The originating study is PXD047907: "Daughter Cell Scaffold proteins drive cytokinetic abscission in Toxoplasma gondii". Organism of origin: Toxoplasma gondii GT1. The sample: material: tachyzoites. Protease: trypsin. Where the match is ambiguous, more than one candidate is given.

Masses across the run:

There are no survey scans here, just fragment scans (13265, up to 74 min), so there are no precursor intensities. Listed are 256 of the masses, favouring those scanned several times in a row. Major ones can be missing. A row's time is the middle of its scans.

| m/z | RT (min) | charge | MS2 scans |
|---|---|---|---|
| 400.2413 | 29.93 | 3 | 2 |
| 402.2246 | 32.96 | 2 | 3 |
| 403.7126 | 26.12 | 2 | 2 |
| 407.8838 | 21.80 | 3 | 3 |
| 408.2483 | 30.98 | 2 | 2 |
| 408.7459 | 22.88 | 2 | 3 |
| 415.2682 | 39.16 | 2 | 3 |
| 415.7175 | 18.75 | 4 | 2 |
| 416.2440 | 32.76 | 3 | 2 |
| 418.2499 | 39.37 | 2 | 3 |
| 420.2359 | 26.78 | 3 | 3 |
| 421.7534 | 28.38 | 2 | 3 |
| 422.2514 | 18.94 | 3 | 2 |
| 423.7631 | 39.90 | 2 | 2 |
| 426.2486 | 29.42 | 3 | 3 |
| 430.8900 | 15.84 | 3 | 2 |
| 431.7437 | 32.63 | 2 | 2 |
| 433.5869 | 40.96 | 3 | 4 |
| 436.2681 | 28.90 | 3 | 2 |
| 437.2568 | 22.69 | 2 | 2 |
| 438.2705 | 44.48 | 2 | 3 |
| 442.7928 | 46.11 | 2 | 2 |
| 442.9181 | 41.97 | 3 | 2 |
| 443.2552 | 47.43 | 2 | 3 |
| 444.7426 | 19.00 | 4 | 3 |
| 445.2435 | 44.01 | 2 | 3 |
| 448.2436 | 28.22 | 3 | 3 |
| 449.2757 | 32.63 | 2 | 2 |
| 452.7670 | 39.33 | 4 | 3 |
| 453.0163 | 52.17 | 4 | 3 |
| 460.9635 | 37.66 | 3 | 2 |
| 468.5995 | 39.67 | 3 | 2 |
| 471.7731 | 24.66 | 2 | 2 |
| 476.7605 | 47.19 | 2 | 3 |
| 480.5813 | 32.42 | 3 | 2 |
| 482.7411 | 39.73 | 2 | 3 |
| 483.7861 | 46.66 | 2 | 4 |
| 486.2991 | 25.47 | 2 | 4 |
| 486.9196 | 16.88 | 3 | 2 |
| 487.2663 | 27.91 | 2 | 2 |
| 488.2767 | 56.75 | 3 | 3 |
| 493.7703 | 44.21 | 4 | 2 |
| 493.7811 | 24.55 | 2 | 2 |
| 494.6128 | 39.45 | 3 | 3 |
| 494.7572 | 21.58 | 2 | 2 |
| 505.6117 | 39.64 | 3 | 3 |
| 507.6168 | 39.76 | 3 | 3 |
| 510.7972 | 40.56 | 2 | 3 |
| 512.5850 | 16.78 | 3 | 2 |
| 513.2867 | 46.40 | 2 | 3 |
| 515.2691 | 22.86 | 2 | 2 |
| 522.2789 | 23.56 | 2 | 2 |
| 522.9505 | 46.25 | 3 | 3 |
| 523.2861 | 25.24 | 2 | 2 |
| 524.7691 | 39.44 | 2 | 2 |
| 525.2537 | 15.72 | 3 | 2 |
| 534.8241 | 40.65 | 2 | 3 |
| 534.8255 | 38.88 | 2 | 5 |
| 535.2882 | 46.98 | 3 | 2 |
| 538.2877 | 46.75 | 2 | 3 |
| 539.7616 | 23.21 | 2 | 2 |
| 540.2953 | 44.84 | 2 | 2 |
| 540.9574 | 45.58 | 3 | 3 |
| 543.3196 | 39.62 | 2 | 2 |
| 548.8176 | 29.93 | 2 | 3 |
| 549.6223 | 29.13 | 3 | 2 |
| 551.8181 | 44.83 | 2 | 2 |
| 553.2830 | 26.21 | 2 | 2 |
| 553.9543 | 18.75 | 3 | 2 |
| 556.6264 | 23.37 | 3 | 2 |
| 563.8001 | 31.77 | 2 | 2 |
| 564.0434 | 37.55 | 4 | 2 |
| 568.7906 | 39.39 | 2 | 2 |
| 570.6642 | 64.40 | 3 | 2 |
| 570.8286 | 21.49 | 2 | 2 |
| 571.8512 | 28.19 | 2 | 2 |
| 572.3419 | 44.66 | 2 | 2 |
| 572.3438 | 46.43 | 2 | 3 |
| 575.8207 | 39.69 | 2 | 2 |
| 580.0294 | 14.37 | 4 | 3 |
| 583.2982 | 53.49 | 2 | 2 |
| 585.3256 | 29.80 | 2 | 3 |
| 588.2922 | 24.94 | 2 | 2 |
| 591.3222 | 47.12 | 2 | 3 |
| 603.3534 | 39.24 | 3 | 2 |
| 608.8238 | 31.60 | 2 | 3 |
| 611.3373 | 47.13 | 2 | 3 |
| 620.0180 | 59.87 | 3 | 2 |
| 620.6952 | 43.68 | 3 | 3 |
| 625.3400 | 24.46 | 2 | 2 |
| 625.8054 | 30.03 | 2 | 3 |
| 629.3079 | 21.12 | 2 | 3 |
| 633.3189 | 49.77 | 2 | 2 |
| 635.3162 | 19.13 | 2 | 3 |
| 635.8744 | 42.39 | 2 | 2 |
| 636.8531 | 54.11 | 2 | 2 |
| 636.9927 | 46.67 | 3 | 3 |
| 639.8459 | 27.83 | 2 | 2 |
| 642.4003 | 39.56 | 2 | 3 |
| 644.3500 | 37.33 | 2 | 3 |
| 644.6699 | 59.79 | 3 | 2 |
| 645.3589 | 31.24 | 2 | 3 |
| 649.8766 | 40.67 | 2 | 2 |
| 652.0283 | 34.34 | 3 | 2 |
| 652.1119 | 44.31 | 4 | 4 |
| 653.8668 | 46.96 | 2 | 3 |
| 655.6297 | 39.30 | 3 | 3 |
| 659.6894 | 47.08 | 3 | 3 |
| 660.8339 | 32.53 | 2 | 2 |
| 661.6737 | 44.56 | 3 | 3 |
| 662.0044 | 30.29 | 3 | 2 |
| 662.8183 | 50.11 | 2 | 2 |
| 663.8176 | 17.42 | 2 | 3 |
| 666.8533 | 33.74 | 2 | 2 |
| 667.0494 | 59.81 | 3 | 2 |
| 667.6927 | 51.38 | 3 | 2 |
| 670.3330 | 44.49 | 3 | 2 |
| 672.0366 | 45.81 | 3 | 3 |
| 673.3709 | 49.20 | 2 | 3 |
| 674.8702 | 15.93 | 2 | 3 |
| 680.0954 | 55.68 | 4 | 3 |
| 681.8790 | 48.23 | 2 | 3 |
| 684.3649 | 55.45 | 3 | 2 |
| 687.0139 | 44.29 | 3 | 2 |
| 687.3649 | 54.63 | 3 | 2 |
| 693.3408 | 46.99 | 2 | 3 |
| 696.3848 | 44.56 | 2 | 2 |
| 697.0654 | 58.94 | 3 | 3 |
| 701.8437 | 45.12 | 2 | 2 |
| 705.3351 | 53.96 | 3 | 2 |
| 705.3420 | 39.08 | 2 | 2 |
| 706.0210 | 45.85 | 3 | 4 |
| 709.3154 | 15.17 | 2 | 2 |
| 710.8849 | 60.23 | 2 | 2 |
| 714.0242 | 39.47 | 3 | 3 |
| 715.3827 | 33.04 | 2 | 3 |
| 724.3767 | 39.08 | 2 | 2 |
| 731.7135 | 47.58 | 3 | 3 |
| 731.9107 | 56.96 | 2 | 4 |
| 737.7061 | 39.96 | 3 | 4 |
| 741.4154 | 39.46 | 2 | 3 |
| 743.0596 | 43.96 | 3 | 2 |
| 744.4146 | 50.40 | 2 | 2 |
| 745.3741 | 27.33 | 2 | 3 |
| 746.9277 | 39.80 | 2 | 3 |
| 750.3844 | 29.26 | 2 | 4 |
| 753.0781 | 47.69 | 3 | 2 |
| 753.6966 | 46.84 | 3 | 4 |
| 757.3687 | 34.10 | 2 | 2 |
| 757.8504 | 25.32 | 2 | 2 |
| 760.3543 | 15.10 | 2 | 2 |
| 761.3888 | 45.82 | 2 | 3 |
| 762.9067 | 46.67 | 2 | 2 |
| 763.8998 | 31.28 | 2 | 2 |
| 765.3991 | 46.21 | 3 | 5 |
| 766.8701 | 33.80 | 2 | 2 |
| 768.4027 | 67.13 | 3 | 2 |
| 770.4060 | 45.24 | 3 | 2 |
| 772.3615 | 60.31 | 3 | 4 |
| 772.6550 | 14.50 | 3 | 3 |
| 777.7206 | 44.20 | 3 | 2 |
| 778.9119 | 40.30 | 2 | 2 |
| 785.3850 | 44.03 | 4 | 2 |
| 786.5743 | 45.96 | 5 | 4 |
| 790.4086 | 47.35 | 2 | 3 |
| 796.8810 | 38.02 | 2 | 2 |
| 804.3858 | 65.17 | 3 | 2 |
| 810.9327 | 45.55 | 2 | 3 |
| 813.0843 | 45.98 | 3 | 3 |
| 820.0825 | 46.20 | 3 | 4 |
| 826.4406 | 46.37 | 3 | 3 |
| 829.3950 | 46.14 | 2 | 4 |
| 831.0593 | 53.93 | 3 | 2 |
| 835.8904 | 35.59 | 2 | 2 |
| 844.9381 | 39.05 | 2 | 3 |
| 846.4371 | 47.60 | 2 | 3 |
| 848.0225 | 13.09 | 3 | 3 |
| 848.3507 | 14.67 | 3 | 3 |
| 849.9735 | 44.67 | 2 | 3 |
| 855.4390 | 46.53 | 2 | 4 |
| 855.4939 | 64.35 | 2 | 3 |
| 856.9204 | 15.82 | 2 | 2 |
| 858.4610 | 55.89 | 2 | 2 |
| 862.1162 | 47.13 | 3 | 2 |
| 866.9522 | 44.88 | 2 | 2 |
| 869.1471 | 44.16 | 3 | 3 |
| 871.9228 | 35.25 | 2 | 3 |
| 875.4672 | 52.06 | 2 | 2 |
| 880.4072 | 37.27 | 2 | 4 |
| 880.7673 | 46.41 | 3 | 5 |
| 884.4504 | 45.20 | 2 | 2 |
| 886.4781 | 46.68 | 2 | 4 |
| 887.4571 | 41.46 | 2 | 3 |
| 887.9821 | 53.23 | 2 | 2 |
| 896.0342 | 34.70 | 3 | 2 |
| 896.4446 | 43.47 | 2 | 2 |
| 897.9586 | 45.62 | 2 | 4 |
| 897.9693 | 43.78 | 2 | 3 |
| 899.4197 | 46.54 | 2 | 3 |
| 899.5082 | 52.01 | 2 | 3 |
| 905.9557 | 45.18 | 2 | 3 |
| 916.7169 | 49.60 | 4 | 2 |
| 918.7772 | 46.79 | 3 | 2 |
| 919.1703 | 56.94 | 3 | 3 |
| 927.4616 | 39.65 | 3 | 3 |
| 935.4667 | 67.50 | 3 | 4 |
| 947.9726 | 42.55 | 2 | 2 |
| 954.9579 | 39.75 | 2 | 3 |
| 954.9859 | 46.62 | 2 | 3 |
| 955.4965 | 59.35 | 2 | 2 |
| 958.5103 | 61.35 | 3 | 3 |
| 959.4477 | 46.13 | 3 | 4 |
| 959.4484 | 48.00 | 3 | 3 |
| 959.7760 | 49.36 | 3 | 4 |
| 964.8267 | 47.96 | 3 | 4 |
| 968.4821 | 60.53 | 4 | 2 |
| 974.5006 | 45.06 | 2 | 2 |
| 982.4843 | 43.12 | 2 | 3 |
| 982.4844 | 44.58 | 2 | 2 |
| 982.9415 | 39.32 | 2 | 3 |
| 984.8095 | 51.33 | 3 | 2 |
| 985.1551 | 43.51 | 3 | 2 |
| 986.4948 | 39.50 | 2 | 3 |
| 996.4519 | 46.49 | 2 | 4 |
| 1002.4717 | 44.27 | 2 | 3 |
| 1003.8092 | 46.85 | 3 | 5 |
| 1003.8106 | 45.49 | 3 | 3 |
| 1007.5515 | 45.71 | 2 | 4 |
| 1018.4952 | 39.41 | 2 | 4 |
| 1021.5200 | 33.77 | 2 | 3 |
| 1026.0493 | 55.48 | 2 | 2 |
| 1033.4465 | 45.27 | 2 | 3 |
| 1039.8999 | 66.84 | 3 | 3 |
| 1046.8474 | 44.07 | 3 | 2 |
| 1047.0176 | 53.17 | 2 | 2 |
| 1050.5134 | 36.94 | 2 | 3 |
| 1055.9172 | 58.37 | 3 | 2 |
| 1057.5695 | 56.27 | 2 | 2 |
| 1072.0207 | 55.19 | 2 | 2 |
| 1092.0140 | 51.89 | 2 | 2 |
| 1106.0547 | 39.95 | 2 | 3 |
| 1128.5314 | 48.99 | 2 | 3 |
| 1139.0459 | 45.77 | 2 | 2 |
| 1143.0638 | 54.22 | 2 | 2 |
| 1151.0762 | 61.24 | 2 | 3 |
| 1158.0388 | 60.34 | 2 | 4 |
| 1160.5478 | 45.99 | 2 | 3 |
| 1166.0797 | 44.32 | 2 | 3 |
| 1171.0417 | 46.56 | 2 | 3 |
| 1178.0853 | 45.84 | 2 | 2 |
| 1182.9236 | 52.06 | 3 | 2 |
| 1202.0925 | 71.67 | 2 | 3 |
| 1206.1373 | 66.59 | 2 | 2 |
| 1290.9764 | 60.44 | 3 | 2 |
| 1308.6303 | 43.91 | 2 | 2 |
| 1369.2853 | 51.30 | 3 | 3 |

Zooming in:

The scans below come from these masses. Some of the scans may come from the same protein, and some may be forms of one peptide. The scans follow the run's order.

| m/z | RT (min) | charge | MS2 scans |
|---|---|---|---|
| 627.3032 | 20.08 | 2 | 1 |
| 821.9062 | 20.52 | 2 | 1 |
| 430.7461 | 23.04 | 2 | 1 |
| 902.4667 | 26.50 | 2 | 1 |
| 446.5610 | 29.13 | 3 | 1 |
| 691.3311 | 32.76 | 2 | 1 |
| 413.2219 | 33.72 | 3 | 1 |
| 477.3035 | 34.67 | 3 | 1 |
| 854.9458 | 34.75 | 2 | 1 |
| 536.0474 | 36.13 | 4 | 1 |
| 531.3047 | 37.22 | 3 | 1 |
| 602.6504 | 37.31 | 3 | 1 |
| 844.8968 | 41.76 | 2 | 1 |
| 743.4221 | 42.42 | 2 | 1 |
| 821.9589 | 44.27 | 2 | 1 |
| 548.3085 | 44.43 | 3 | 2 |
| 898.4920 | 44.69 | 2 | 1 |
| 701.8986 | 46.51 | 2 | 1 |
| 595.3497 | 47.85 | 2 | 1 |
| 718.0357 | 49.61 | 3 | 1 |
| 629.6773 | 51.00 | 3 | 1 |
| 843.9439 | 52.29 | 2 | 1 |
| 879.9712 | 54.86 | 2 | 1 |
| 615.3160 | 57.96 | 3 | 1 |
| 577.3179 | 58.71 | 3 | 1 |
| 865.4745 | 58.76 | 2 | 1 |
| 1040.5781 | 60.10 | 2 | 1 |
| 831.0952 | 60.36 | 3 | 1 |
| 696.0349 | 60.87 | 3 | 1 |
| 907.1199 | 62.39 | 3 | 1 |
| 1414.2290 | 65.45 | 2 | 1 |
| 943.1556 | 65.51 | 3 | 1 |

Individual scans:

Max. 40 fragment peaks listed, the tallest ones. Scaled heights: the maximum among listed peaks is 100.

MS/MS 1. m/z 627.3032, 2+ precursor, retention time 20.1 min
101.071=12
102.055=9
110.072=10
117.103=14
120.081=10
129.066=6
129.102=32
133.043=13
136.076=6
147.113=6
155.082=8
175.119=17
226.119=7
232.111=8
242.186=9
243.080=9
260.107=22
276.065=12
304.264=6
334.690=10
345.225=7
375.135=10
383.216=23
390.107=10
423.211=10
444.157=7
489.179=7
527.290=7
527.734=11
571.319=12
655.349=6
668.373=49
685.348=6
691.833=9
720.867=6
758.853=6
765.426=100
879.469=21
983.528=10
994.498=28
Peptide call: VC[Carbamidomethyl]DNPPPEAVR
Chance of being right: 99%
Protein: Putative replication factor C subunit 4 (TGGT1_210960, S7UKN7)
Peak labels: 102.055 -> E immonium; 133.043 -> C(cam) immonium; 175.119 -> y1; 232.111 -> a2; 260.107 -> b2; 276.065 -> int C[Carbamidomethyl]D; 334.690 -> y6^2+; 345.225 -> y3; 375.135 -> b3; 383.216 -> y7^2+; 390.107 -> int C[Carbamidomethyl]DN; 489.179 -> b4; 571.319 -> y5; 668.373 -> y6; 765.426 -> y7; 879.469 -> y8; 994.498 -> y9

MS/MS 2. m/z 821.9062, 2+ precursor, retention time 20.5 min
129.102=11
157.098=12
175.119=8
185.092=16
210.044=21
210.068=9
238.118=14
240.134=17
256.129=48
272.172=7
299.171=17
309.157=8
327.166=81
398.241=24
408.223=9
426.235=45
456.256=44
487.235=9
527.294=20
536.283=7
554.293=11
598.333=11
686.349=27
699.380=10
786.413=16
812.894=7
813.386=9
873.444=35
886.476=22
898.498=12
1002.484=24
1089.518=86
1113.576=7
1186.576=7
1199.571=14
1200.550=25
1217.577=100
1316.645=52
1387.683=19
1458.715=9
Peptide call: SPAAVQSESSTAAPSPR
Chance of being right: 99%
Protein: Putative GCN1 (TGGT1_231480, S7WJ42)
Peak labels: 157.098 -> a2; 175.119 -> y1; 185.092 -> b2; 238.118 -> b3-H2O; 240.134 -> int PAA; 256.129 -> b3; 272.172 -> y2; 299.171 -> a4; 309.157 -> b4-H2O; 327.166 -> b4; 398.241 -> a5; 408.223 -> b5-H2O; 426.235 -> b5; 456.256 -> y4; 527.294 -> y5; 536.283 -> b6-H2O; 554.293 -> b6; 598.333 -> y6; 699.380 -> y7; 786.413 -> y8; 812.894 -> prec-H2O^2+; 813.386 -> prec-NH3^2+; 873.444 -> y9; 1002.484 -> y10; 1089.518 -> y11; 1199.571 -> y12-H2O; 1200.550 -> y12-NH3; 1217.577 -> y12; 1316.645 -> y13; 1387.683 -> y14; 1458.715 -> y15

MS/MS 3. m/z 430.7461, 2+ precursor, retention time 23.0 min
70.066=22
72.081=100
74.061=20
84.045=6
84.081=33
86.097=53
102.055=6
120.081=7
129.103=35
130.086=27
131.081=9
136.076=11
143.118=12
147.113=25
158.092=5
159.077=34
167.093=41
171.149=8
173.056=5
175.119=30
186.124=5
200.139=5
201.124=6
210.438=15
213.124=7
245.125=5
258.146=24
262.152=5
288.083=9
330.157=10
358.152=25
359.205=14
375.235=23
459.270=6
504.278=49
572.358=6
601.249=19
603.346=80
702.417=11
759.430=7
Peptide call: TGVVELSR
Chance of being right: 99%
Protein: Casein kinase substrate phosphoprotein PP28 domain-containing protein (TGGT1_234310, S7UVT4)
Peak labels: 72.081 -> V immonium; 74.061 -> a1; 84.045 -> E-H2O immonium; 86.097 -> L/I immonium; 102.055 -> E immonium; 131.081 -> a2; 158.092 -> y1-NH3; 159.077 -> b2; 175.119 -> y1; 201.124 -> int LS; 245.125 -> y2-NH3; 258.146 -> b3; 262.152 -> y2; 375.235 -> y3; 504.278 -> y4; 603.346 -> y5; 702.417 -> y6; 759.430 -> y7

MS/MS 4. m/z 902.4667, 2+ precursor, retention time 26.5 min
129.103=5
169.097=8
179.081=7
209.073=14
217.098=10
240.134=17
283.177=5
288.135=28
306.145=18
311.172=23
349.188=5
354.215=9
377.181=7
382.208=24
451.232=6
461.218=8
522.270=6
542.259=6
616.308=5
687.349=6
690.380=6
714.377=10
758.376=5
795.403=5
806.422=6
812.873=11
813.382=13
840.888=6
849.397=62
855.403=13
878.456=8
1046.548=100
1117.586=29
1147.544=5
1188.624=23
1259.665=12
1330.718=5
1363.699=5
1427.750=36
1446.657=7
Peptide call: FSAAPAAAAPASTGQATVSK
Chance of being right: 90%
Protein: Putative GCN1 (TGGT1_231480, S7WJ42)
Peak labels: 129.103 -> y1-H2O; 169.097 -> int AP; 217.098 -> b2-H2O; 240.134 -> int AAP; 288.135 -> b3-H2O; 306.145 -> b3; 311.172 -> int AAPA; 349.188 -> a4; 377.181 -> b4; 382.208 -> int PAAAA; 542.259 -> int PASTGQ; 616.308 -> b7; 687.349 -> b8; 690.380 -> y7; 714.377 -> y16^2+; 758.376 -> b9; 878.456 -> y9; 1046.548 -> y11; 1117.586 -> y12; 1188.624 -> y13; 1259.665 -> y14; 1427.750 -> y16

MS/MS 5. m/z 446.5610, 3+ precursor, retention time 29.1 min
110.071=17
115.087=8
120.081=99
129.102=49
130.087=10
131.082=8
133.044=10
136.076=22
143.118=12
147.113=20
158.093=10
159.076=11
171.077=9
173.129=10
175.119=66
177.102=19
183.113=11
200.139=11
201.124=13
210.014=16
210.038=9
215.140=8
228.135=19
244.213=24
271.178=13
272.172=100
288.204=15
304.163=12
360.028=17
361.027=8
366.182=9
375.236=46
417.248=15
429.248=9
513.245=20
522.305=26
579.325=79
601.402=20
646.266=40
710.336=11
Peptide call: ASEKDDIGFSLR
Chance of being right: 99%
Protein: Putative GCN1 (TGGT1_231480, S7WJ42)
Peak labels: 120.081 -> F immonium; 131.082 -> a2; 158.093 -> y1-NH3; 159.076 -> b2; 173.129 -> int SL-CO; 175.119 -> y1; 183.113 -> int SL-H2O; 201.124 -> int SL; 271.178 -> y2-NH3; 288.204 -> y2; 375.236 -> y3; 522.305 -> y4; 579.325 -> y5; 646.266 -> b6

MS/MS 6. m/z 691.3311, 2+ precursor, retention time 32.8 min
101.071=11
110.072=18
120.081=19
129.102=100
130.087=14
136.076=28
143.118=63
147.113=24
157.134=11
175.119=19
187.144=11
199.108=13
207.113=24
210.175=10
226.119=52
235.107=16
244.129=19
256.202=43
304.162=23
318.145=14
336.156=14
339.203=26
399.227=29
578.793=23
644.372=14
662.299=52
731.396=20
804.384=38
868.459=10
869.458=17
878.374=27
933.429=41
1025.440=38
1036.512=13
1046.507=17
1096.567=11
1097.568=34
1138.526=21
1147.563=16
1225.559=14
Peptide call: AYTLELNASDER
Chance of being right: 99%
Protein: Putative replication factor C subunit 4 (TGGT1_210960, S7UKN7)
Peak labels: 136.076 -> Y immonium; 175.119 -> y1; 207.113 -> a2; 235.107 -> b2; 304.162 -> y2; 318.145 -> b3-H2O; 336.156 -> b3; 804.384 -> y7; 933.429 -> y8; 1046.507 -> y9; 1147.563 -> y10

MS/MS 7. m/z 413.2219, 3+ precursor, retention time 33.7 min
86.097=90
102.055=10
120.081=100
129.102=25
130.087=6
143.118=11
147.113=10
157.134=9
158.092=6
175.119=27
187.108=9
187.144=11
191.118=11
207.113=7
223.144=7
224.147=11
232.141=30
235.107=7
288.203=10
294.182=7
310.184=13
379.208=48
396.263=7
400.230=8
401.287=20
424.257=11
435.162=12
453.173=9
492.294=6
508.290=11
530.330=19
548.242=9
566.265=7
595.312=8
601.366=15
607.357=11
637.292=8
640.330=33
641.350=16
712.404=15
Peptide call: EAHDIAAELLR
Chance of being right: 99%
Protein: Putative replication factor C subunit 4 (TGGT1_210960, S7UKN7)
Peak labels: 86.097 -> L/I immonium; 102.055 -> a1; 158.092 -> y1-NH3; 175.119 -> y1; 288.203 -> y2; 401.287 -> y3; 435.162 -> b4-H2O; 453.173 -> b4; 530.330 -> y4; 548.242 -> b5-H2O; 601.366 -> y5; 637.292 -> b6

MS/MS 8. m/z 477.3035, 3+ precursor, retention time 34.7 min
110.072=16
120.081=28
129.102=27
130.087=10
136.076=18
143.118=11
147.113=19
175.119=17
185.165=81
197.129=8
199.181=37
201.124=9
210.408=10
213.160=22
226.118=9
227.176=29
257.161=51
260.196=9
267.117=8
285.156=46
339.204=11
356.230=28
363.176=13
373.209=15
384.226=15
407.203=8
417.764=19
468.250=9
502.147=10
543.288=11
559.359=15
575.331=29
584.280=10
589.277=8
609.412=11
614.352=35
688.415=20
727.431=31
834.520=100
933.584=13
Peptide call: IVGGGLVPQHIVLK
Chance of being right: 99%
Protein: Putative GCN1 (TGGT1_231480, S7WJ42)
Peak labels: 110.072 -> H immonium; 129.102 -> y1-H2O; 130.087 -> y1-NH3; 147.113 -> y1; 185.165 -> a2; 213.160 -> b2; 260.196 -> y2; 285.156 -> int GGGL; 356.230 -> a5; 363.176 -> int PQH; 384.226 -> b5; 417.764 -> y7^2+; 575.331 -> int PQHIV; 609.412 -> y5; 688.415 -> int PQHIVL; 834.520 -> y7; 933.584 -> y8

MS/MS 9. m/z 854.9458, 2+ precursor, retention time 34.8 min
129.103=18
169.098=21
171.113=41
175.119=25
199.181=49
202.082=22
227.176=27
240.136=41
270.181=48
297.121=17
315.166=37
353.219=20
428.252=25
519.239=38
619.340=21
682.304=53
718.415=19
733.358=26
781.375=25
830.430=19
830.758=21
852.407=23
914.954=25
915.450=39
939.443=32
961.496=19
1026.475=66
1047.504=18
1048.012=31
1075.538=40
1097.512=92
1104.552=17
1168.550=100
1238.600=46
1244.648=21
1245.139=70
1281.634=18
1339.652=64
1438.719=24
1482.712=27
Peptide call: LISNLAASSAVYGGEEK
Chance of being right: 99%
Protein: Putative GCN1 (TGGT1_231480, S7WJ42)
Peak labels: 129.103 -> y1-H2O; 171.113 -> int AV; 199.181 -> a2; 202.082 -> int SN; 227.176 -> b2; 315.166 -> int ISN; 428.252 -> b4; 519.239 -> y5; 682.304 -> y6; 781.375 -> y7; 852.407 -> y8; 939.443 -> y9; 1026.475 -> y10; 1097.512 -> y11; 1168.550 -> y12; 1281.634 -> y13; 1482.712 -> y15

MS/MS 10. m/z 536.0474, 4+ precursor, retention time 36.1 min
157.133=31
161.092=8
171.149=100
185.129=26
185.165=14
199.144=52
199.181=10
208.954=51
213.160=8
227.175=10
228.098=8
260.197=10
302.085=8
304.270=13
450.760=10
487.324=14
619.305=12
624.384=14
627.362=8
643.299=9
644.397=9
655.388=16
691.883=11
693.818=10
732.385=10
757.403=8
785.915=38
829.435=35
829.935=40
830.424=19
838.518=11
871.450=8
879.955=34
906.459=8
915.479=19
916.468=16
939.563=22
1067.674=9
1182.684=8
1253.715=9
Peptide call: VVLATSGMEADKTTLHNLLK
Chance of being right: 99%
Protein: Putative proteasome subunit beta type 1 (TGGT1_290005, S7VXS6)
Peak labels: 157.133 -> int LA-CO; 171.149 -> a2; 185.129 -> int LA; 185.165 -> int VL-CO; 199.144 -> b2; 199.181 -> int LL-CO; 213.160 -> int VL; 227.175 -> int LL; 260.197 -> y2; 487.324 -> y4; 624.384 -> y5; 627.362 -> y11^2+; 691.883 -> y12^2+; 757.403 -> y13^2+; 785.915 -> y14^2+; 829.435 -> y15^2+; 829.935 -> y15^2+ iso1; 838.518 -> y7; 871.450 -> y16-NH3^2+; 879.955 -> y16^2+; 906.459 -> y17-H2O^2+; 915.479 -> y17^2+; 939.563 -> y8; 1182.684 -> y10; 1253.715 -> y11

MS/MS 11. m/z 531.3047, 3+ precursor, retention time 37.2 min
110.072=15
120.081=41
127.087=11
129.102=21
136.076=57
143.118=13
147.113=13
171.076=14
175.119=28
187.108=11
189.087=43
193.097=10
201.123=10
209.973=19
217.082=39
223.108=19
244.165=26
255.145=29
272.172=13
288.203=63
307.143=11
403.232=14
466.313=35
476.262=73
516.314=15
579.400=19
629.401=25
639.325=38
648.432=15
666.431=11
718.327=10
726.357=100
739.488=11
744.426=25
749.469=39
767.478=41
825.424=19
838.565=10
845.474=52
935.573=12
Peptide call: RPLVLSTVSYGFPR
Chance of being right: 99%
Protein: Putative GCN1 (TGGT1_231480, S7WJ42)
Peak labels: 120.081 -> F immonium; 136.076 -> Y immonium; 171.076 -> int ST-H2O; 175.119 -> y1; 187.108 -> int VS; 189.087 -> int ST; 201.123 -> int LS; 255.145 -> y2-NH3; 272.172 -> y2; 466.313 -> b4; 476.262 -> y4; 579.400 -> b5; 639.325 -> y5; 666.431 -> b6; 726.357 -> y6; 739.488 -> a7; 749.469 -> b7-H2O; 767.478 -> b7; 825.424 -> y7; 935.573 -> b9-H2O

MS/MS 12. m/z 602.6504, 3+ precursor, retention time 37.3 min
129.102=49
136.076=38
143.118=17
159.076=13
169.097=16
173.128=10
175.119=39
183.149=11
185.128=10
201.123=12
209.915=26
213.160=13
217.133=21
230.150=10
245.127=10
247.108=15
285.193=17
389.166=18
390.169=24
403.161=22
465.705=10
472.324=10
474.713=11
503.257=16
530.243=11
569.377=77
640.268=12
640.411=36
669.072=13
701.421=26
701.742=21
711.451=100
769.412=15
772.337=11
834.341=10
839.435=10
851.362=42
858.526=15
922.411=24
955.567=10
Peptide call: GTADAHSPNPFAAPALLR
Chance of being right: 99%
Protein: Putative GCN1 (TGGT1_231480, S7WJ42)
Peak labels: 159.076 -> b2; 169.097 -> int AP; 175.119 -> y1; 185.128 -> int AL; 217.133 -> int PF-CO; 245.127 -> int PF; 285.193 -> y5^2+; 465.705 -> b10-H2O^2+; 472.324 -> y4; 474.713 -> b10^2+; 569.377 -> y5; 640.268 -> b7; 640.411 -> y6; 711.451 -> y7; 834.341 -> b9-NH3; 851.362 -> b9; 858.526 -> y8; 955.567 -> y9

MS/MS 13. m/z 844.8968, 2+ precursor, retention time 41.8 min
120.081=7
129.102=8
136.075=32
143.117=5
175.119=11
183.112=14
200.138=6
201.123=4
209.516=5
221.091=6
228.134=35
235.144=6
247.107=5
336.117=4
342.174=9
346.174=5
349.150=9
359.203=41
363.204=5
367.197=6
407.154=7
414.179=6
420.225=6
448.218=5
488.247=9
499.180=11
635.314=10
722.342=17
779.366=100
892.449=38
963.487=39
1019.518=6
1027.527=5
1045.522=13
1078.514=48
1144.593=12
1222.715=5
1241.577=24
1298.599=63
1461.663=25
Peptide call: GAVYGYDAIGSFEPSR
Chance of being right: 99%
Protein: Putative proteasome subunit beta type 1 (TGGT1_290005, S7VXS6)
Peak labels: 120.081 -> F immonium; 136.075 -> Y immonium; 175.119 -> y1; 200.138 -> a3; 221.091 -> int YG; 228.134 -> b3; 336.117 -> int GYD; 342.174 -> y3-NH3; 359.203 -> y3; 407.154 -> int GYDA; 420.225 -> a5; 448.218 -> b5; 488.247 -> y4; 499.180 -> int YGYD; 635.314 -> y5; 722.342 -> y6; 779.366 -> y7; 892.449 -> y8; 963.487 -> y9; 1078.514 -> y10; 1241.577 -> y11; 1298.599 -> y12; 1461.663 -> y13

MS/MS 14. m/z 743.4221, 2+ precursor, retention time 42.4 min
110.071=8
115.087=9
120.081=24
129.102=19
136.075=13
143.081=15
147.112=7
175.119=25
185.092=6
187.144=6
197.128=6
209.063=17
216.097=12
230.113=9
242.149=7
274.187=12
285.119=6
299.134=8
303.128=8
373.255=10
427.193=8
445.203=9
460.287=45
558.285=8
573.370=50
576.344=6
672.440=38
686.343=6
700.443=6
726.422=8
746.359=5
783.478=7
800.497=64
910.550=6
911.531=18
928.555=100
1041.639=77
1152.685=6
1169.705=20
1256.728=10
Peptide call: AASSQLQQVLSVVR
Chance of being right: 99%
Protein: Putative GCN1 (TGGT1_231480, S7WJ42)
Peak labels: 115.087 -> a2; 143.081 -> b2; 175.119 -> y1; 216.097 -> int SQ; 230.113 -> b3; 242.149 -> int QL; 274.187 -> y2; 285.119 -> int SSQ-H2O; 299.134 -> b4-H2O; 303.128 -> int SSQ; 373.255 -> y3; 427.193 -> b5-H2O; 445.203 -> b5; 460.287 -> y4; 558.285 -> b6; 573.370 -> y5; 576.344 -> y10-H2O^2+; 672.440 -> y6; 686.343 -> b7; 783.478 -> y7-NH3; 800.497 -> y7; 910.550 -> y8-H2O; 911.531 -> y8-NH3; 928.555 -> y8; 1041.639 -> y9; 1169.705 -> y10; 1256.728 -> y11

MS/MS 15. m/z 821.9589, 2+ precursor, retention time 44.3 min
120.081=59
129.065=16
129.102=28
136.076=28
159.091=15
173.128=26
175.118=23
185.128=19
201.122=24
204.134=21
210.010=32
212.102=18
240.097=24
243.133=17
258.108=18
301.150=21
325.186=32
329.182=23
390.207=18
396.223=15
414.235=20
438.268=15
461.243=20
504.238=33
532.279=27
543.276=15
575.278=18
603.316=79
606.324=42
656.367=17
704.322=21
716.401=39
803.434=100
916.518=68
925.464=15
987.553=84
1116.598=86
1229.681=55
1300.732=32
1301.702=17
Peptide call: LASAALEALSIAAASQR
Chance of being right: 99%
Protein: Putative GCN1 (TGGT1_231480, S7WJ42)
Peak labels: 173.128 -> int LS-CO; 175.118 -> y1; 185.128 -> b2; 201.122 -> int LS; 243.133 -> int LE; 301.150 -> int ASAA; 325.186 -> b4-H2O; 390.207 -> y3; 396.223 -> b5-H2O; 414.235 -> b5; 461.243 -> y4; 532.279 -> y5; 603.316 -> y6; 656.367 -> b7; 716.401 -> y7; 803.434 -> y8; 916.518 -> y9; 987.553 -> y10; 1116.598 -> y11; 1229.681 -> y12; 1300.732 -> y13

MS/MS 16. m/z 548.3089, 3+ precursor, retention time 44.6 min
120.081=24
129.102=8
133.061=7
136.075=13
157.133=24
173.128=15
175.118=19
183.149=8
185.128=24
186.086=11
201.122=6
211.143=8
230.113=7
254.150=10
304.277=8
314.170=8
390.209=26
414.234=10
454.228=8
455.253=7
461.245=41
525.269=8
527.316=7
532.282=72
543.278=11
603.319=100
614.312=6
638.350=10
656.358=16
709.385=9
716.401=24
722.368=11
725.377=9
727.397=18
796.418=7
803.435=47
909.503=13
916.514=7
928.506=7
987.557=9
The same neutral mass as scan 15, in a different charge state and at about the same time. The peaks in common include that scan's y3, y4, y5, y6, y7, y8, y9 and y10.
Peptide call: LASAALEALSIAAASQR
Chance of being right: 99%
Protein: Putative GCN1 (TGGT1_231480, S7WJ42)
Peak labels: 157.133 -> a2; 173.128 -> int LS-CO; 175.118 -> y1; 185.128 -> b2; 201.122 -> int LS; 230.113 -> int ASA; 254.150 -> b3-H2O; 314.170 -> int ALE; 390.209 -> y3; 414.234 -> b5; 461.245 -> y4; 527.316 -> b6; 532.282 -> y5; 603.319 -> y6; 638.350 -> b7-H2O; 656.358 -> b7; 709.385 -> b8-H2O; 716.401 -> y7; 727.397 -> b8; 803.435 -> y8; 909.503 -> b10-H2O; 916.514 -> y9; 987.557 -> y10

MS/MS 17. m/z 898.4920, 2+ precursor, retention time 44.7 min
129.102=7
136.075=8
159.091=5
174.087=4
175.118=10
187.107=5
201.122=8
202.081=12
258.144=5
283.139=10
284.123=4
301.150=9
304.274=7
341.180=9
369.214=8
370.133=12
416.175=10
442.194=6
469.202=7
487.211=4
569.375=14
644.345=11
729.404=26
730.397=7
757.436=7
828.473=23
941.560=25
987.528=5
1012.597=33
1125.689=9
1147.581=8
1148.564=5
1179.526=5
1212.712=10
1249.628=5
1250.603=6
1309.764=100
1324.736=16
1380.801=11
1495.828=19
Peptide call: NSVDAPSLALVC[Carbamidomethyl]PIAIR
Chance of being right: 99%
Protein: Putative GCN1 (TGGT1_231480, S7WJ42)
Peak labels: 174.087 -> a2; 175.118 -> y1; 187.107 -> int SV; 201.122 -> int SL; 202.081 -> b2; 283.139 -> b3-H2O; 284.123 -> b3-NH3; 301.150 -> b3; 369.214 -> int APSL; 416.175 -> b4; 469.202 -> b5-H2O; 487.211 -> b5; 569.375 -> y5; 729.404 -> y6; 828.473 -> y7; 941.560 -> y8; 1012.597 -> y9; 1125.689 -> y10; 1212.712 -> y11; 1309.764 -> y12; 1380.801 -> y13; 1495.828 -> y14

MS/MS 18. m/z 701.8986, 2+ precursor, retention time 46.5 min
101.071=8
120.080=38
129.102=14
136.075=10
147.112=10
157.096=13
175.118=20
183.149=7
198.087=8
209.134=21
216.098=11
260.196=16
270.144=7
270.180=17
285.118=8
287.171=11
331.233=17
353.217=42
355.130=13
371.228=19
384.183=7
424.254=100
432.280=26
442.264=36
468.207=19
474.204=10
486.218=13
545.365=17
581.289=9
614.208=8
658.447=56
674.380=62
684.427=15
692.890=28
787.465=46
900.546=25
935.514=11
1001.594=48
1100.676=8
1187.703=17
Peptide call: QSSVTLIGTLLDR
Chance of being right: 99%
Protein: Putative GCN1 (TGGT1_231480, S7WJ42)
Peak labels: 101.071 -> a1; 175.118 -> y1; 198.087 -> b2-H2O; 216.098 -> b2; 285.118 -> b3-H2O; 384.183 -> b4-H2O; 442.264 -> y8-NH3^2+; 486.218 -> b5-NH3; 674.380 -> y6; 692.890 -> prec-H2O^2+; 787.465 -> y7; 900.546 -> y8; 1001.594 -> y9; 1100.676 -> y10; 1187.703 -> y11

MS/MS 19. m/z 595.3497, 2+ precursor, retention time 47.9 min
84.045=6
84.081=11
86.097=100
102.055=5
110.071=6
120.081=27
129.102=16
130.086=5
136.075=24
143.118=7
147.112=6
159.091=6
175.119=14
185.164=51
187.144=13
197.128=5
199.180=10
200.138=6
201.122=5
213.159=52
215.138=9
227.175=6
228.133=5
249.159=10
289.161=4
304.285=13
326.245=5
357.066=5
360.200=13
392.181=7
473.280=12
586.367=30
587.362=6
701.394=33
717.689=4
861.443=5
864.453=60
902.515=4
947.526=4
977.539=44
Peptide call: VLIYDLLANR
Chance of being right: 99%
Protein: diacylglycerol kinase (ATP) (TGGT1_259830, S7UYJ8)
Peak labels: 86.097 -> L/I immonium; 136.075 -> Y immonium; 175.119 -> y1; 185.164 -> a2; 199.180 -> int LI-CO; 213.159 -> b2; 227.175 -> int LI; 289.161 -> y2; 326.245 -> b3; 360.200 -> y3; 392.181 -> int IYD; 473.280 -> y4; 586.367 -> y5; 701.394 -> y6; 864.453 -> y7; 977.539 -> y8

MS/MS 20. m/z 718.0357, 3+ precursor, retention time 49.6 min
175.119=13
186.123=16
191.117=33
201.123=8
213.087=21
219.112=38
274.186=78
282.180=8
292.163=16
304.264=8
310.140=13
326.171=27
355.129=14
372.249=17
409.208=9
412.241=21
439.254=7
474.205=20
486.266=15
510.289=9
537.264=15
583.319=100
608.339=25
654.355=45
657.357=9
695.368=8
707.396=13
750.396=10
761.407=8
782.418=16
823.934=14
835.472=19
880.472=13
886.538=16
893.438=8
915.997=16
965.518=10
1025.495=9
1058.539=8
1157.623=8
Peptide call: AFLPDILANATDQQAPPDVR
Chance of being right: 90%
Protein: Putative GCN1 (TGGT1_231480, S7WJ42)
Peak labels: 175.119 -> y1; 191.117 -> a2; 213.087 -> int PD; 219.112 -> b2; 274.186 -> y2; 292.163 -> y5^2+; 310.140 -> int PPD; 326.171 -> int LPD; 409.208 -> int PPDV; 439.254 -> int LPDI; 486.266 -> y4; 510.289 -> int PDILA; 583.319 -> y5; 654.355 -> y6; 657.357 -> b6; 782.418 -> y7; 893.438 -> y8-NH3; 1025.495 -> y9

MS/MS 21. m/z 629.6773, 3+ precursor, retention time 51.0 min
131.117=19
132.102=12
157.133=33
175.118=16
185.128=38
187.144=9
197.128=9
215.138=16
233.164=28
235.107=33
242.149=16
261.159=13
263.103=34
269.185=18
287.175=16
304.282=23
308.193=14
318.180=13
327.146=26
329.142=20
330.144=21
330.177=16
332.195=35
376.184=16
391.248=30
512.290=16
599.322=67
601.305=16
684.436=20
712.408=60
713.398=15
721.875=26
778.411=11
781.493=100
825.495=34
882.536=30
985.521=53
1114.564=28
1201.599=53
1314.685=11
Peptide call: LAFLGALSEC[Carbamidomethyl]LLSSHLR
Chance of being right: 99%
Protein: Putative GCN1 (TGGT1_231480, S7WJ42)
Peak labels: 157.133 -> a2; 175.118 -> y1; 185.128 -> b2; 233.164 -> int FL-CO; 242.149 -> int LGA; 261.159 -> int FL; 318.180 -> int FLG; 332.195 -> b3; 512.290 -> y4; 599.322 -> y5; 601.305 -> y10^2+; 712.408 -> y6; 721.875 -> y13^2+; 778.411 -> y14^2+; 825.495 -> y7; 985.521 -> y8; 1114.564 -> y9; 1201.599 -> y10; 1314.685 -> y11

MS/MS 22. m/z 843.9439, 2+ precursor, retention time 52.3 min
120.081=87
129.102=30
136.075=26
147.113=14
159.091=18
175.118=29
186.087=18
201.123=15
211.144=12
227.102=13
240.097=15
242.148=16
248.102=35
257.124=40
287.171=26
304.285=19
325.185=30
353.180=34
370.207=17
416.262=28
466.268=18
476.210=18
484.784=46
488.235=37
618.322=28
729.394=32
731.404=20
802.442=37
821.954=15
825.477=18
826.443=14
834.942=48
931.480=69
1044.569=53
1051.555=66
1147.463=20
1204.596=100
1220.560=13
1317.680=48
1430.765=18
Peptide call: QGALLC[Carbamidomethyl]IEALSDALGR
Chance of being right: 99%
Protein: Putative GCN1 (TGGT1_231480, S7WJ42)
Peak labels: 175.118 -> y1; 186.087 -> b2; 201.123 -> int LS; 240.097 -> b3-NH3; 242.148 -> int GAL; 257.124 -> b3; 353.180 -> b4-NH3; 370.207 -> b4; 416.262 -> y4; 466.268 -> b5-NH3; 618.322 -> y6; 731.404 -> y7; 802.442 -> y8; 834.942 -> prec-H2O^2+; 931.480 -> y9; 1044.569 -> y10; 1051.555 -> b10-H2O; 1204.596 -> y11; 1317.680 -> y12; 1430.765 -> y13

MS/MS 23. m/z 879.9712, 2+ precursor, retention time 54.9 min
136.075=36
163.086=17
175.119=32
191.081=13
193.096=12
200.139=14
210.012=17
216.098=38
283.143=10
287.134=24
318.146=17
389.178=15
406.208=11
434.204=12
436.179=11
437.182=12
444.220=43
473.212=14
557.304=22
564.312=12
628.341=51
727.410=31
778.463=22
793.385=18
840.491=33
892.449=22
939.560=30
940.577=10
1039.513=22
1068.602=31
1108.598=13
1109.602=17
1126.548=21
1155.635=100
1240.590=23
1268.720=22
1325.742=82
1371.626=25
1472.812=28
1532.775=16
Peptide call: SGAAFGLSEVLVALGPDR
Chance of being right: 99%
Protein: Putative GCN1 (TGGT1_231480, S7WJ42)
Peak labels: 175.119 -> y1; 216.098 -> b3; 287.134 -> b4; 406.208 -> a5; 434.204 -> b5; 444.220 -> y4; 473.212 -> b6-H2O; 557.304 -> y5; 628.341 -> y6; 727.410 -> y7; 840.491 -> y8; 939.560 -> y9; 1068.602 -> y10; 1155.635 -> y11; 1268.720 -> y12; 1325.742 -> y13; 1472.812 -> y14

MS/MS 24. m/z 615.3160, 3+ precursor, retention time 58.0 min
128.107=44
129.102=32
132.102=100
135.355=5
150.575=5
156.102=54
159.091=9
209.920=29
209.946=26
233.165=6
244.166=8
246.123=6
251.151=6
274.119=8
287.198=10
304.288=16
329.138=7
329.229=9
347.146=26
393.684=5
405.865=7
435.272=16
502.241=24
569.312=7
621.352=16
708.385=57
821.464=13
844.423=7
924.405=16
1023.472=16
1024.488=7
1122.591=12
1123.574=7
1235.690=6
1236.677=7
Peptide call: GVGEEHLSDVLSWLFR
Chance of being right: 99%
Protein: Putative GCN1 (TGGT1_231480, S7WJ42)
Peak labels: 129.102 -> a2; 159.091 -> W immonium; 435.272 -> y3; 621.352 -> y4; 708.385 -> y5; 821.464 -> y6; 844.423 -> y14^2+; 924.405 -> b9; 1023.472 -> b10; 1122.591 -> y9; 1235.690 -> y10

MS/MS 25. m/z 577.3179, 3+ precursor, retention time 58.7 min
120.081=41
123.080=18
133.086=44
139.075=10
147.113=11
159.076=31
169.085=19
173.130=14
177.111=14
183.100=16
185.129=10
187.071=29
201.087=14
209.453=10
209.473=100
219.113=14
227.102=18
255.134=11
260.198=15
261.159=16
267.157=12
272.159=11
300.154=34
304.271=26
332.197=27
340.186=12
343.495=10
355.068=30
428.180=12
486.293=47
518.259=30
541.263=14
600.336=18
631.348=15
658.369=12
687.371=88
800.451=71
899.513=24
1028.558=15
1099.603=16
Peptide call: DALFAIAEVISNPEIK
Chance of being right: 99%
Protein: Putative GCN1 (TGGT1_231480, S7WJ42)
Peak labels: 120.081 -> F immonium; 147.113 -> y1; 159.076 -> a2; 185.129 -> int AL; 187.071 -> b2; 201.087 -> int AE; 219.113 -> int FA; 227.102 -> int PE; 260.198 -> y2; 261.159 -> int LF; 272.159 -> a3; 300.154 -> b3; 332.197 -> int ALF; 340.186 -> int PEI; 428.180 -> int SNPE; 486.293 -> y4; 518.259 -> b5; 600.336 -> y5; 631.348 -> b6; 687.371 -> y6; 800.451 -> y7; 899.513 -> y8; 1028.558 -> y9; 1099.603 -> y10

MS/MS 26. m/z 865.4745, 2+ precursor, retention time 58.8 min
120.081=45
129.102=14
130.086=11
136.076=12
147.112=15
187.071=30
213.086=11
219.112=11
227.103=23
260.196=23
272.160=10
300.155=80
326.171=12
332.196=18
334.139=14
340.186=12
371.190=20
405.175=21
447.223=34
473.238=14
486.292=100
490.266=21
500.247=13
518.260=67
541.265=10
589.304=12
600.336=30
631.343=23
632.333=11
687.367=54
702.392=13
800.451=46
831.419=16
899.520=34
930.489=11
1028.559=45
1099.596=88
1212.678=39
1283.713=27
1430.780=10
The same neutral mass as scan 25, in a different charge state and at about the same time. The peaks in common include scan 25's y2, y4, y5, y6, y7, y8, y9 and y10.
Peptide call: DALFAIAEVISNPEIK
Chance of being right: 99%
Protein: Putative GCN1 (TGGT1_231480, S7WJ42)
Peak labels: 120.081 -> F immonium; 129.102 -> y1-H2O; 130.086 -> y1-NH3; 147.112 -> y1; 187.071 -> b2; 219.112 -> int FA; 227.103 -> int PE; 260.196 -> y2; 272.160 -> a3; 300.155 -> b3; 332.196 -> int ALF; 340.186 -> int PEI; 447.223 -> b4; 486.292 -> y4; 490.266 -> a5; 500.247 -> b5-H2O; 518.260 -> b5; 600.336 -> y5; 631.343 -> b6; 687.367 -> y6; 800.451 -> y7; 831.419 -> b8; 899.520 -> y8; 930.489 -> b9; 1028.559 -> y9; 1099.596 -> y10; 1212.678 -> y11; 1283.713 -> y12; 1430.780 -> y13

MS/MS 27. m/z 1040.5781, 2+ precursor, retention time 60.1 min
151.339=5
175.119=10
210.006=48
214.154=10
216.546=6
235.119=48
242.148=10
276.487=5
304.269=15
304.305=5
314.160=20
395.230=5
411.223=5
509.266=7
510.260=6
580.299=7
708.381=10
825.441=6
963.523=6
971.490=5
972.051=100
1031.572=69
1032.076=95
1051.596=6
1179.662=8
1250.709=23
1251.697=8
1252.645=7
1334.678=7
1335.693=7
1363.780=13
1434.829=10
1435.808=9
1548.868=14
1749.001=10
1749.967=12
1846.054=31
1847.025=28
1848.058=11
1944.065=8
Peptide call: HPPSLNAIAQLLSTVLYSR
Chance of being right: 99%
Protein: Putative proteasome subunit beta type 1 (TGGT1_290005, S7VXS6)
Peak labels: 175.119 -> y1; 214.154 -> int QL-CO; 235.119 -> b2; 242.148 -> int QL; 314.160 -> b3-H2O; 395.230 -> int PPSL; 825.441 -> y7; 963.523 -> y18-NH3^2+; 972.051 -> y18^2+; 1031.572 -> prec-H2O^2+; 1032.076 -> prec-NH3^2+; 1051.596 -> y9; 1179.662 -> y10; 1250.709 -> y11; 1363.780 -> y12; 1434.829 -> y13; 1548.868 -> y14; 1749.001 -> y16; 1846.054 -> y17

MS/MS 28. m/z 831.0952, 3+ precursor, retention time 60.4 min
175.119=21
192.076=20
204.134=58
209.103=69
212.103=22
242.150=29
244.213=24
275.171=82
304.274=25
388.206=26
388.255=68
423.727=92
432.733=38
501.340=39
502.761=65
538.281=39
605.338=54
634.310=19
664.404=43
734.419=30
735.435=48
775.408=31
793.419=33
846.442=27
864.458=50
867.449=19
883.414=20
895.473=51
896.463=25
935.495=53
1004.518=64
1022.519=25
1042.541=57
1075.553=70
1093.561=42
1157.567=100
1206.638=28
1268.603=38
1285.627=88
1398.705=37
Peptide call: AHPSLVSTAASALQDFC[Carbamidomethyl]AYLLAGK
Chance of being right: 99%
Protein: Putative GCN1 (TGGT1_231480, S7WJ42)
Peak labels: 204.134 -> y2; 209.103 -> b2; 242.150 -> int LQ; 275.171 -> y3; 388.206 -> b8-H2O^2+; 388.255 -> y4; 423.727 -> b9-H2O^2+; 432.733 -> b9^2+; 501.340 -> y5; 502.761 -> b11-H2O^2+; 538.281 -> b12-H2O^2+; 605.338 -> b6; 634.310 -> y11-H2O^2+; 664.404 -> y6; 735.435 -> y7; 775.408 -> b8-H2O; 793.419 -> b8; 846.442 -> b9-H2O; 864.458 -> b9; 895.473 -> y8; 935.495 -> b10; 1004.518 -> b11-H2O; 1022.519 -> b11; 1042.541 -> y9; 1075.553 -> b12-H2O; 1093.561 -> b12; 1157.567 -> y10; 1206.638 -> b13; 1268.603 -> y11-NH3; 1285.627 -> y11; 1398.705 -> y12

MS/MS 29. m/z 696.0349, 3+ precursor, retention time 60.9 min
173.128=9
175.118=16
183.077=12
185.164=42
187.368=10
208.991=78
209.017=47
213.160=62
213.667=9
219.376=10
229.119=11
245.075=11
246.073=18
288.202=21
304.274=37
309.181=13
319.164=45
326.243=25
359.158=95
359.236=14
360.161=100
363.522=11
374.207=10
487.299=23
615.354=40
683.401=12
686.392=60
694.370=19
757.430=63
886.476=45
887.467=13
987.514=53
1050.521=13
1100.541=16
Peptide call: IVILDEVDAMTEAAQQALR
Chance of being right: 99%
Protein: Putative replication factor C subunit 4 (TGGT1_210960, S7UKN7)
Peak labels: 175.118 -> y1; 185.164 -> a2; 213.160 -> b2; 229.119 -> int LD; 245.075 -> int DE; 288.202 -> y2; 326.243 -> b3; 359.236 -> y3; 487.299 -> y4; 615.354 -> y5; 683.401 -> b6; 686.392 -> y6; 757.430 -> y7; 886.476 -> y8; 987.514 -> y9; 1100.541 -> y10-H2O

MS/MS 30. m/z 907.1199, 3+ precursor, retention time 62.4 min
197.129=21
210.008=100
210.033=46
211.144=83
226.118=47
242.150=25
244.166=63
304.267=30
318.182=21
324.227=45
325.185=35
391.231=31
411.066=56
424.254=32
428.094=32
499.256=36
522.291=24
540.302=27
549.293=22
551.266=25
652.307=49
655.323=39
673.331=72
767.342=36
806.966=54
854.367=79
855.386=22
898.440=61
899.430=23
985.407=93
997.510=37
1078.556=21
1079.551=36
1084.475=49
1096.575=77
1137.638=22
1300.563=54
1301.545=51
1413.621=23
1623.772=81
Peptide call: QLASC[Carbamidomethyl]LPQVVPLLSEVMSDTC[Carbamidomethyl]FPK
Chance of being right: 99%
Protein: Putative GCN1 (TGGT1_231480, S7WJ42)
Peak labels: 197.129 -> int VP; 211.144 -> int LP; 226.118 -> int PQ; 242.150 -> b2; 244.166 -> y2; 324.227 -> int PLL; 325.185 -> int PQV; 391.231 -> y3; 424.254 -> int PQVV; 540.302 -> int PLLSE; 551.266 -> y4; 652.307 -> y5; 655.323 -> b6-H2O; 673.331 -> b6; 767.342 -> y6; 854.367 -> y7; 898.440 -> b8; 985.407 -> y8; 997.510 -> b9; 1078.556 -> b10-H2O; 1079.551 -> b10-NH3; 1084.475 -> y9; 1096.575 -> b10; 1300.563 -> y11; 1413.621 -> y12; 1623.772 -> y14

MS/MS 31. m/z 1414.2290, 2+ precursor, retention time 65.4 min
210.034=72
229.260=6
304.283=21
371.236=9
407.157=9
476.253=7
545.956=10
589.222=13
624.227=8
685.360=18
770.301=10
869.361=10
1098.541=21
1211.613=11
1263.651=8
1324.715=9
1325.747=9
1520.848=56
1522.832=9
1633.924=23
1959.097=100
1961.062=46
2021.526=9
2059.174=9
Peptide call: ESFQDYVPEVLPVLLGGLADNAEPVR
Chance of being right: 90%
Protein: Putative GCN1 (TGGT1_231480, S7WJ42)
Peak labels: 371.236 -> y3; 407.157 -> int QDY; 589.222 -> b5-H2O; 685.360 -> y6; 770.301 -> b6; 869.361 -> b7; 1098.541 -> y11; 1324.715 -> y13; 1520.848 -> y15; 1633.924 -> y16; 1959.097 -> y19

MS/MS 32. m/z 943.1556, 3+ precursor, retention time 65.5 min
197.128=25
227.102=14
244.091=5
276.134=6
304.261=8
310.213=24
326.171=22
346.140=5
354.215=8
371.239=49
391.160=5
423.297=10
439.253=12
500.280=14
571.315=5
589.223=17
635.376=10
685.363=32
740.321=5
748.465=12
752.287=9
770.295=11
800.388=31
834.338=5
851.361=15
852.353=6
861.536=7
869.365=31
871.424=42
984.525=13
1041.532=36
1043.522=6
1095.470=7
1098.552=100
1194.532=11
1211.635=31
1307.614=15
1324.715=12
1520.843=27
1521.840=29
Same neutral mass as scan 31, in a different charge state and at about the same time. Shared peaks include that scan's b6, b7, y3, y6, y11, y13 and y15.
Peptide call: ESFQDYVPEVLPVLLGGLADNAEPVR
Chance of being right: 99%
Protein: Putative GCN1 (TGGT1_231480, S7WJ42)
Peak labels: 197.128 -> int VP; 227.102 -> int PE; 244.091 -> int QD; 276.134 -> int FQ; 310.213 -> int VLP; 326.171 -> int VPE; 346.140 -> b3-H2O; 354.215 -> y3-NH3; 371.239 -> y3; 391.160 -> int FQD; 423.297 -> int LPVL; 439.253 -> int PEVL; 500.280 -> y4; 571.315 -> y5; 589.223 -> b5-H2O; 635.376 -> int PEVLPV; 685.363 -> y6; 752.287 -> b6-H2O; 770.295 -> b6; 800.388 -> y7; 851.361 -> b7-H2O; 869.365 -> b7; 871.424 -> y8; 1041.532 -> y10; 1095.470 -> b9; 1098.552 -> y11; 1194.532 -> b10; 1211.635 -> y12; 1307.614 -> b11; 1324.715 -> y13; 1520.843 -> y15; 1521.840 -> y15 iso1

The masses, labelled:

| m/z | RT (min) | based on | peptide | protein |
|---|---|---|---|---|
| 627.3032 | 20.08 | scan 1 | VC[Carbamidomethyl]DNPPPEAVR | Putative replication factor C subunit 4 (S7UKN7) |
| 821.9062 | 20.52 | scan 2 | SPAAVQSESSTAAPSPR | Putative GCN1 (S7WJ42) |
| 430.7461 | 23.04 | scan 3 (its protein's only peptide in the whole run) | TGVVELSR | Casein kinase substrate phosphoprotein PP28 domain-containing protein (S7UVT4) (rests on one peptide) |
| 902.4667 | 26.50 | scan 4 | FSAAPAAAAPASTGQATVSK | Putative GCN1 (S7WJ42) |
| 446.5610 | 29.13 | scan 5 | ASEKDDIGFSLR | Putative GCN1 (S7WJ42) |
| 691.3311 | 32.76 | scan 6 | AYTLELNASDER | Putative replication factor C subunit 4 (S7UKN7) |
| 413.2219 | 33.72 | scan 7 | EAHDIAAELLR | Putative replication factor C subunit 4 (S7UKN7) |
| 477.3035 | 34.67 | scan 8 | IVGGGLVPQHIVLK | Putative GCN1 (S7WJ42) |
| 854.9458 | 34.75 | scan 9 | LISNLAASSAVYGGEEK | Putative GCN1 (S7WJ42) |
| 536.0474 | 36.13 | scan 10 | VVLATSGMEADKTTLHNLLK | Putative proteasome subunit beta type 1 (S7VXS6) |
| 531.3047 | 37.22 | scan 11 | RPLVLSTVSYGFPR | Putative GCN1 (S7WJ42) |
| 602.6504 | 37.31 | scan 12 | GTADAHSPNPFAAPALLR | Putative GCN1 (S7WJ42) |
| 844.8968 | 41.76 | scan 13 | GAVYGYDAIGSFEPSR | Putative proteasome subunit beta type 1 (S7VXS6) |
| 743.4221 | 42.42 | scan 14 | AASSQLQQVLSVVR | Putative GCN1 (S7WJ42) |
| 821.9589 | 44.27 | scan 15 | LASAALEALSIAAASQR | Putative GCN1 (S7WJ42) |
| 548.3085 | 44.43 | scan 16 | LASAALEALSIAAASQR | Putative GCN1 (S7WJ42) |
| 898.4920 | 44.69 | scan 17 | NSVDAPSLALVC[Carbamidomethyl]PIAIR | Putative GCN1 (S7WJ42) |
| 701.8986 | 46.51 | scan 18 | QSSVTLIGTLLDR | Putative GCN1 (S7WJ42) |
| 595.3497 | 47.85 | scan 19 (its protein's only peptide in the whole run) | VLIYDLLANR | diacylglycerol kinase (ATP) (S7UYJ8) (rests on one peptide) |
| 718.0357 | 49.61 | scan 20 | AFLPDILANATDQQAPPDVR | Putative GCN1 (S7WJ42) |
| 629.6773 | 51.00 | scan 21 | LAFLGALSEC[Carbamidomethyl]LLSSHLR | Putative GCN1 (S7WJ42) |
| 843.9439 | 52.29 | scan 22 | QGALLC[Carbamidomethyl]IEALSDALGR | Putative GCN1 (S7WJ42) |
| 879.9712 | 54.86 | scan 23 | SGAAFGLSEVLVALGPDR | Putative GCN1 (S7WJ42) |
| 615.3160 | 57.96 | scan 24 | GVGEEHLSDVLSWLFR | Putative GCN1 (S7WJ42) |
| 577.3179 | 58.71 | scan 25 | DALFAIAEVISNPEIK | Putative GCN1 (S7WJ42) |
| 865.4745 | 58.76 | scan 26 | DALFAIAEVISNPEIK | Putative GCN1 (S7WJ42) |
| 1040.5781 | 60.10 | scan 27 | HPPSLNAIAQLLSTVLYSR | Putative proteasome subunit beta type 1 (S7VXS6) |
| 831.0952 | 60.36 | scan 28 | AHPSLVSTAASALQDFC[Carbamidomethyl]AYLLAGK | Putative GCN1 (S7WJ42) |
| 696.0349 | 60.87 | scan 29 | IVILDEVDAMTEAAQQALR | Putative replication factor C subunit 4 (S7UKN7) |
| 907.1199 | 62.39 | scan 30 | QLASC[Carbamidomethyl]LPQVVPLLSEVMSDTC[Carbamidomethyl]FPK | Putative GCN1 (S7WJ42) |
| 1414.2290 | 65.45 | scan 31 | ESFQDYVPEVLPVLLGGLADNAEPVR | Putative GCN1 (S7WJ42) |
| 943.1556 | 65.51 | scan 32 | ESFQDYVPEVLPVLLGGLADNAEPVR | Putative GCN1 (S7WJ42) |

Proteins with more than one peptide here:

- Scans 1, 6, 7 and 29: 4 peptides of Putative replication factor C subunit 4 (TGGT1_210960, S7UKN7). These scans cover residues 96-107, 133-151, 250-260 and 273-283 of its 351 residues.
- Scans 2, 4, 5, 8, 9, 11, 12, 14, 15, 16, 17, 18, 20, 21, 22, 23, 24, 25, 26, 28, 30, 31 and 32: 20 peptides of Putative GCN1 (TGGT1_231480, S7WJ42). These scans cover residues 103-116, 493-509, 602-618, 731-744, 882-901, 1111-1128, 1350-1363, 1456-1479, 1657-1668, 1710-1726, 1994-2009, 2089-2112, 2119-2134, 2166-2182, 2248-2263, 2275-2292, 2295-2314, 2330-2355, 2394-2406 and 2479-2495 of its 3416 residues.
- Scans 10, 13 and 27: 3 peptides of Putative proteasome subunit beta type 1 (TGGT1_290005, S7VXS6). These scans cover residues 197-216, 228-246 and 266-281 of its 359 residues.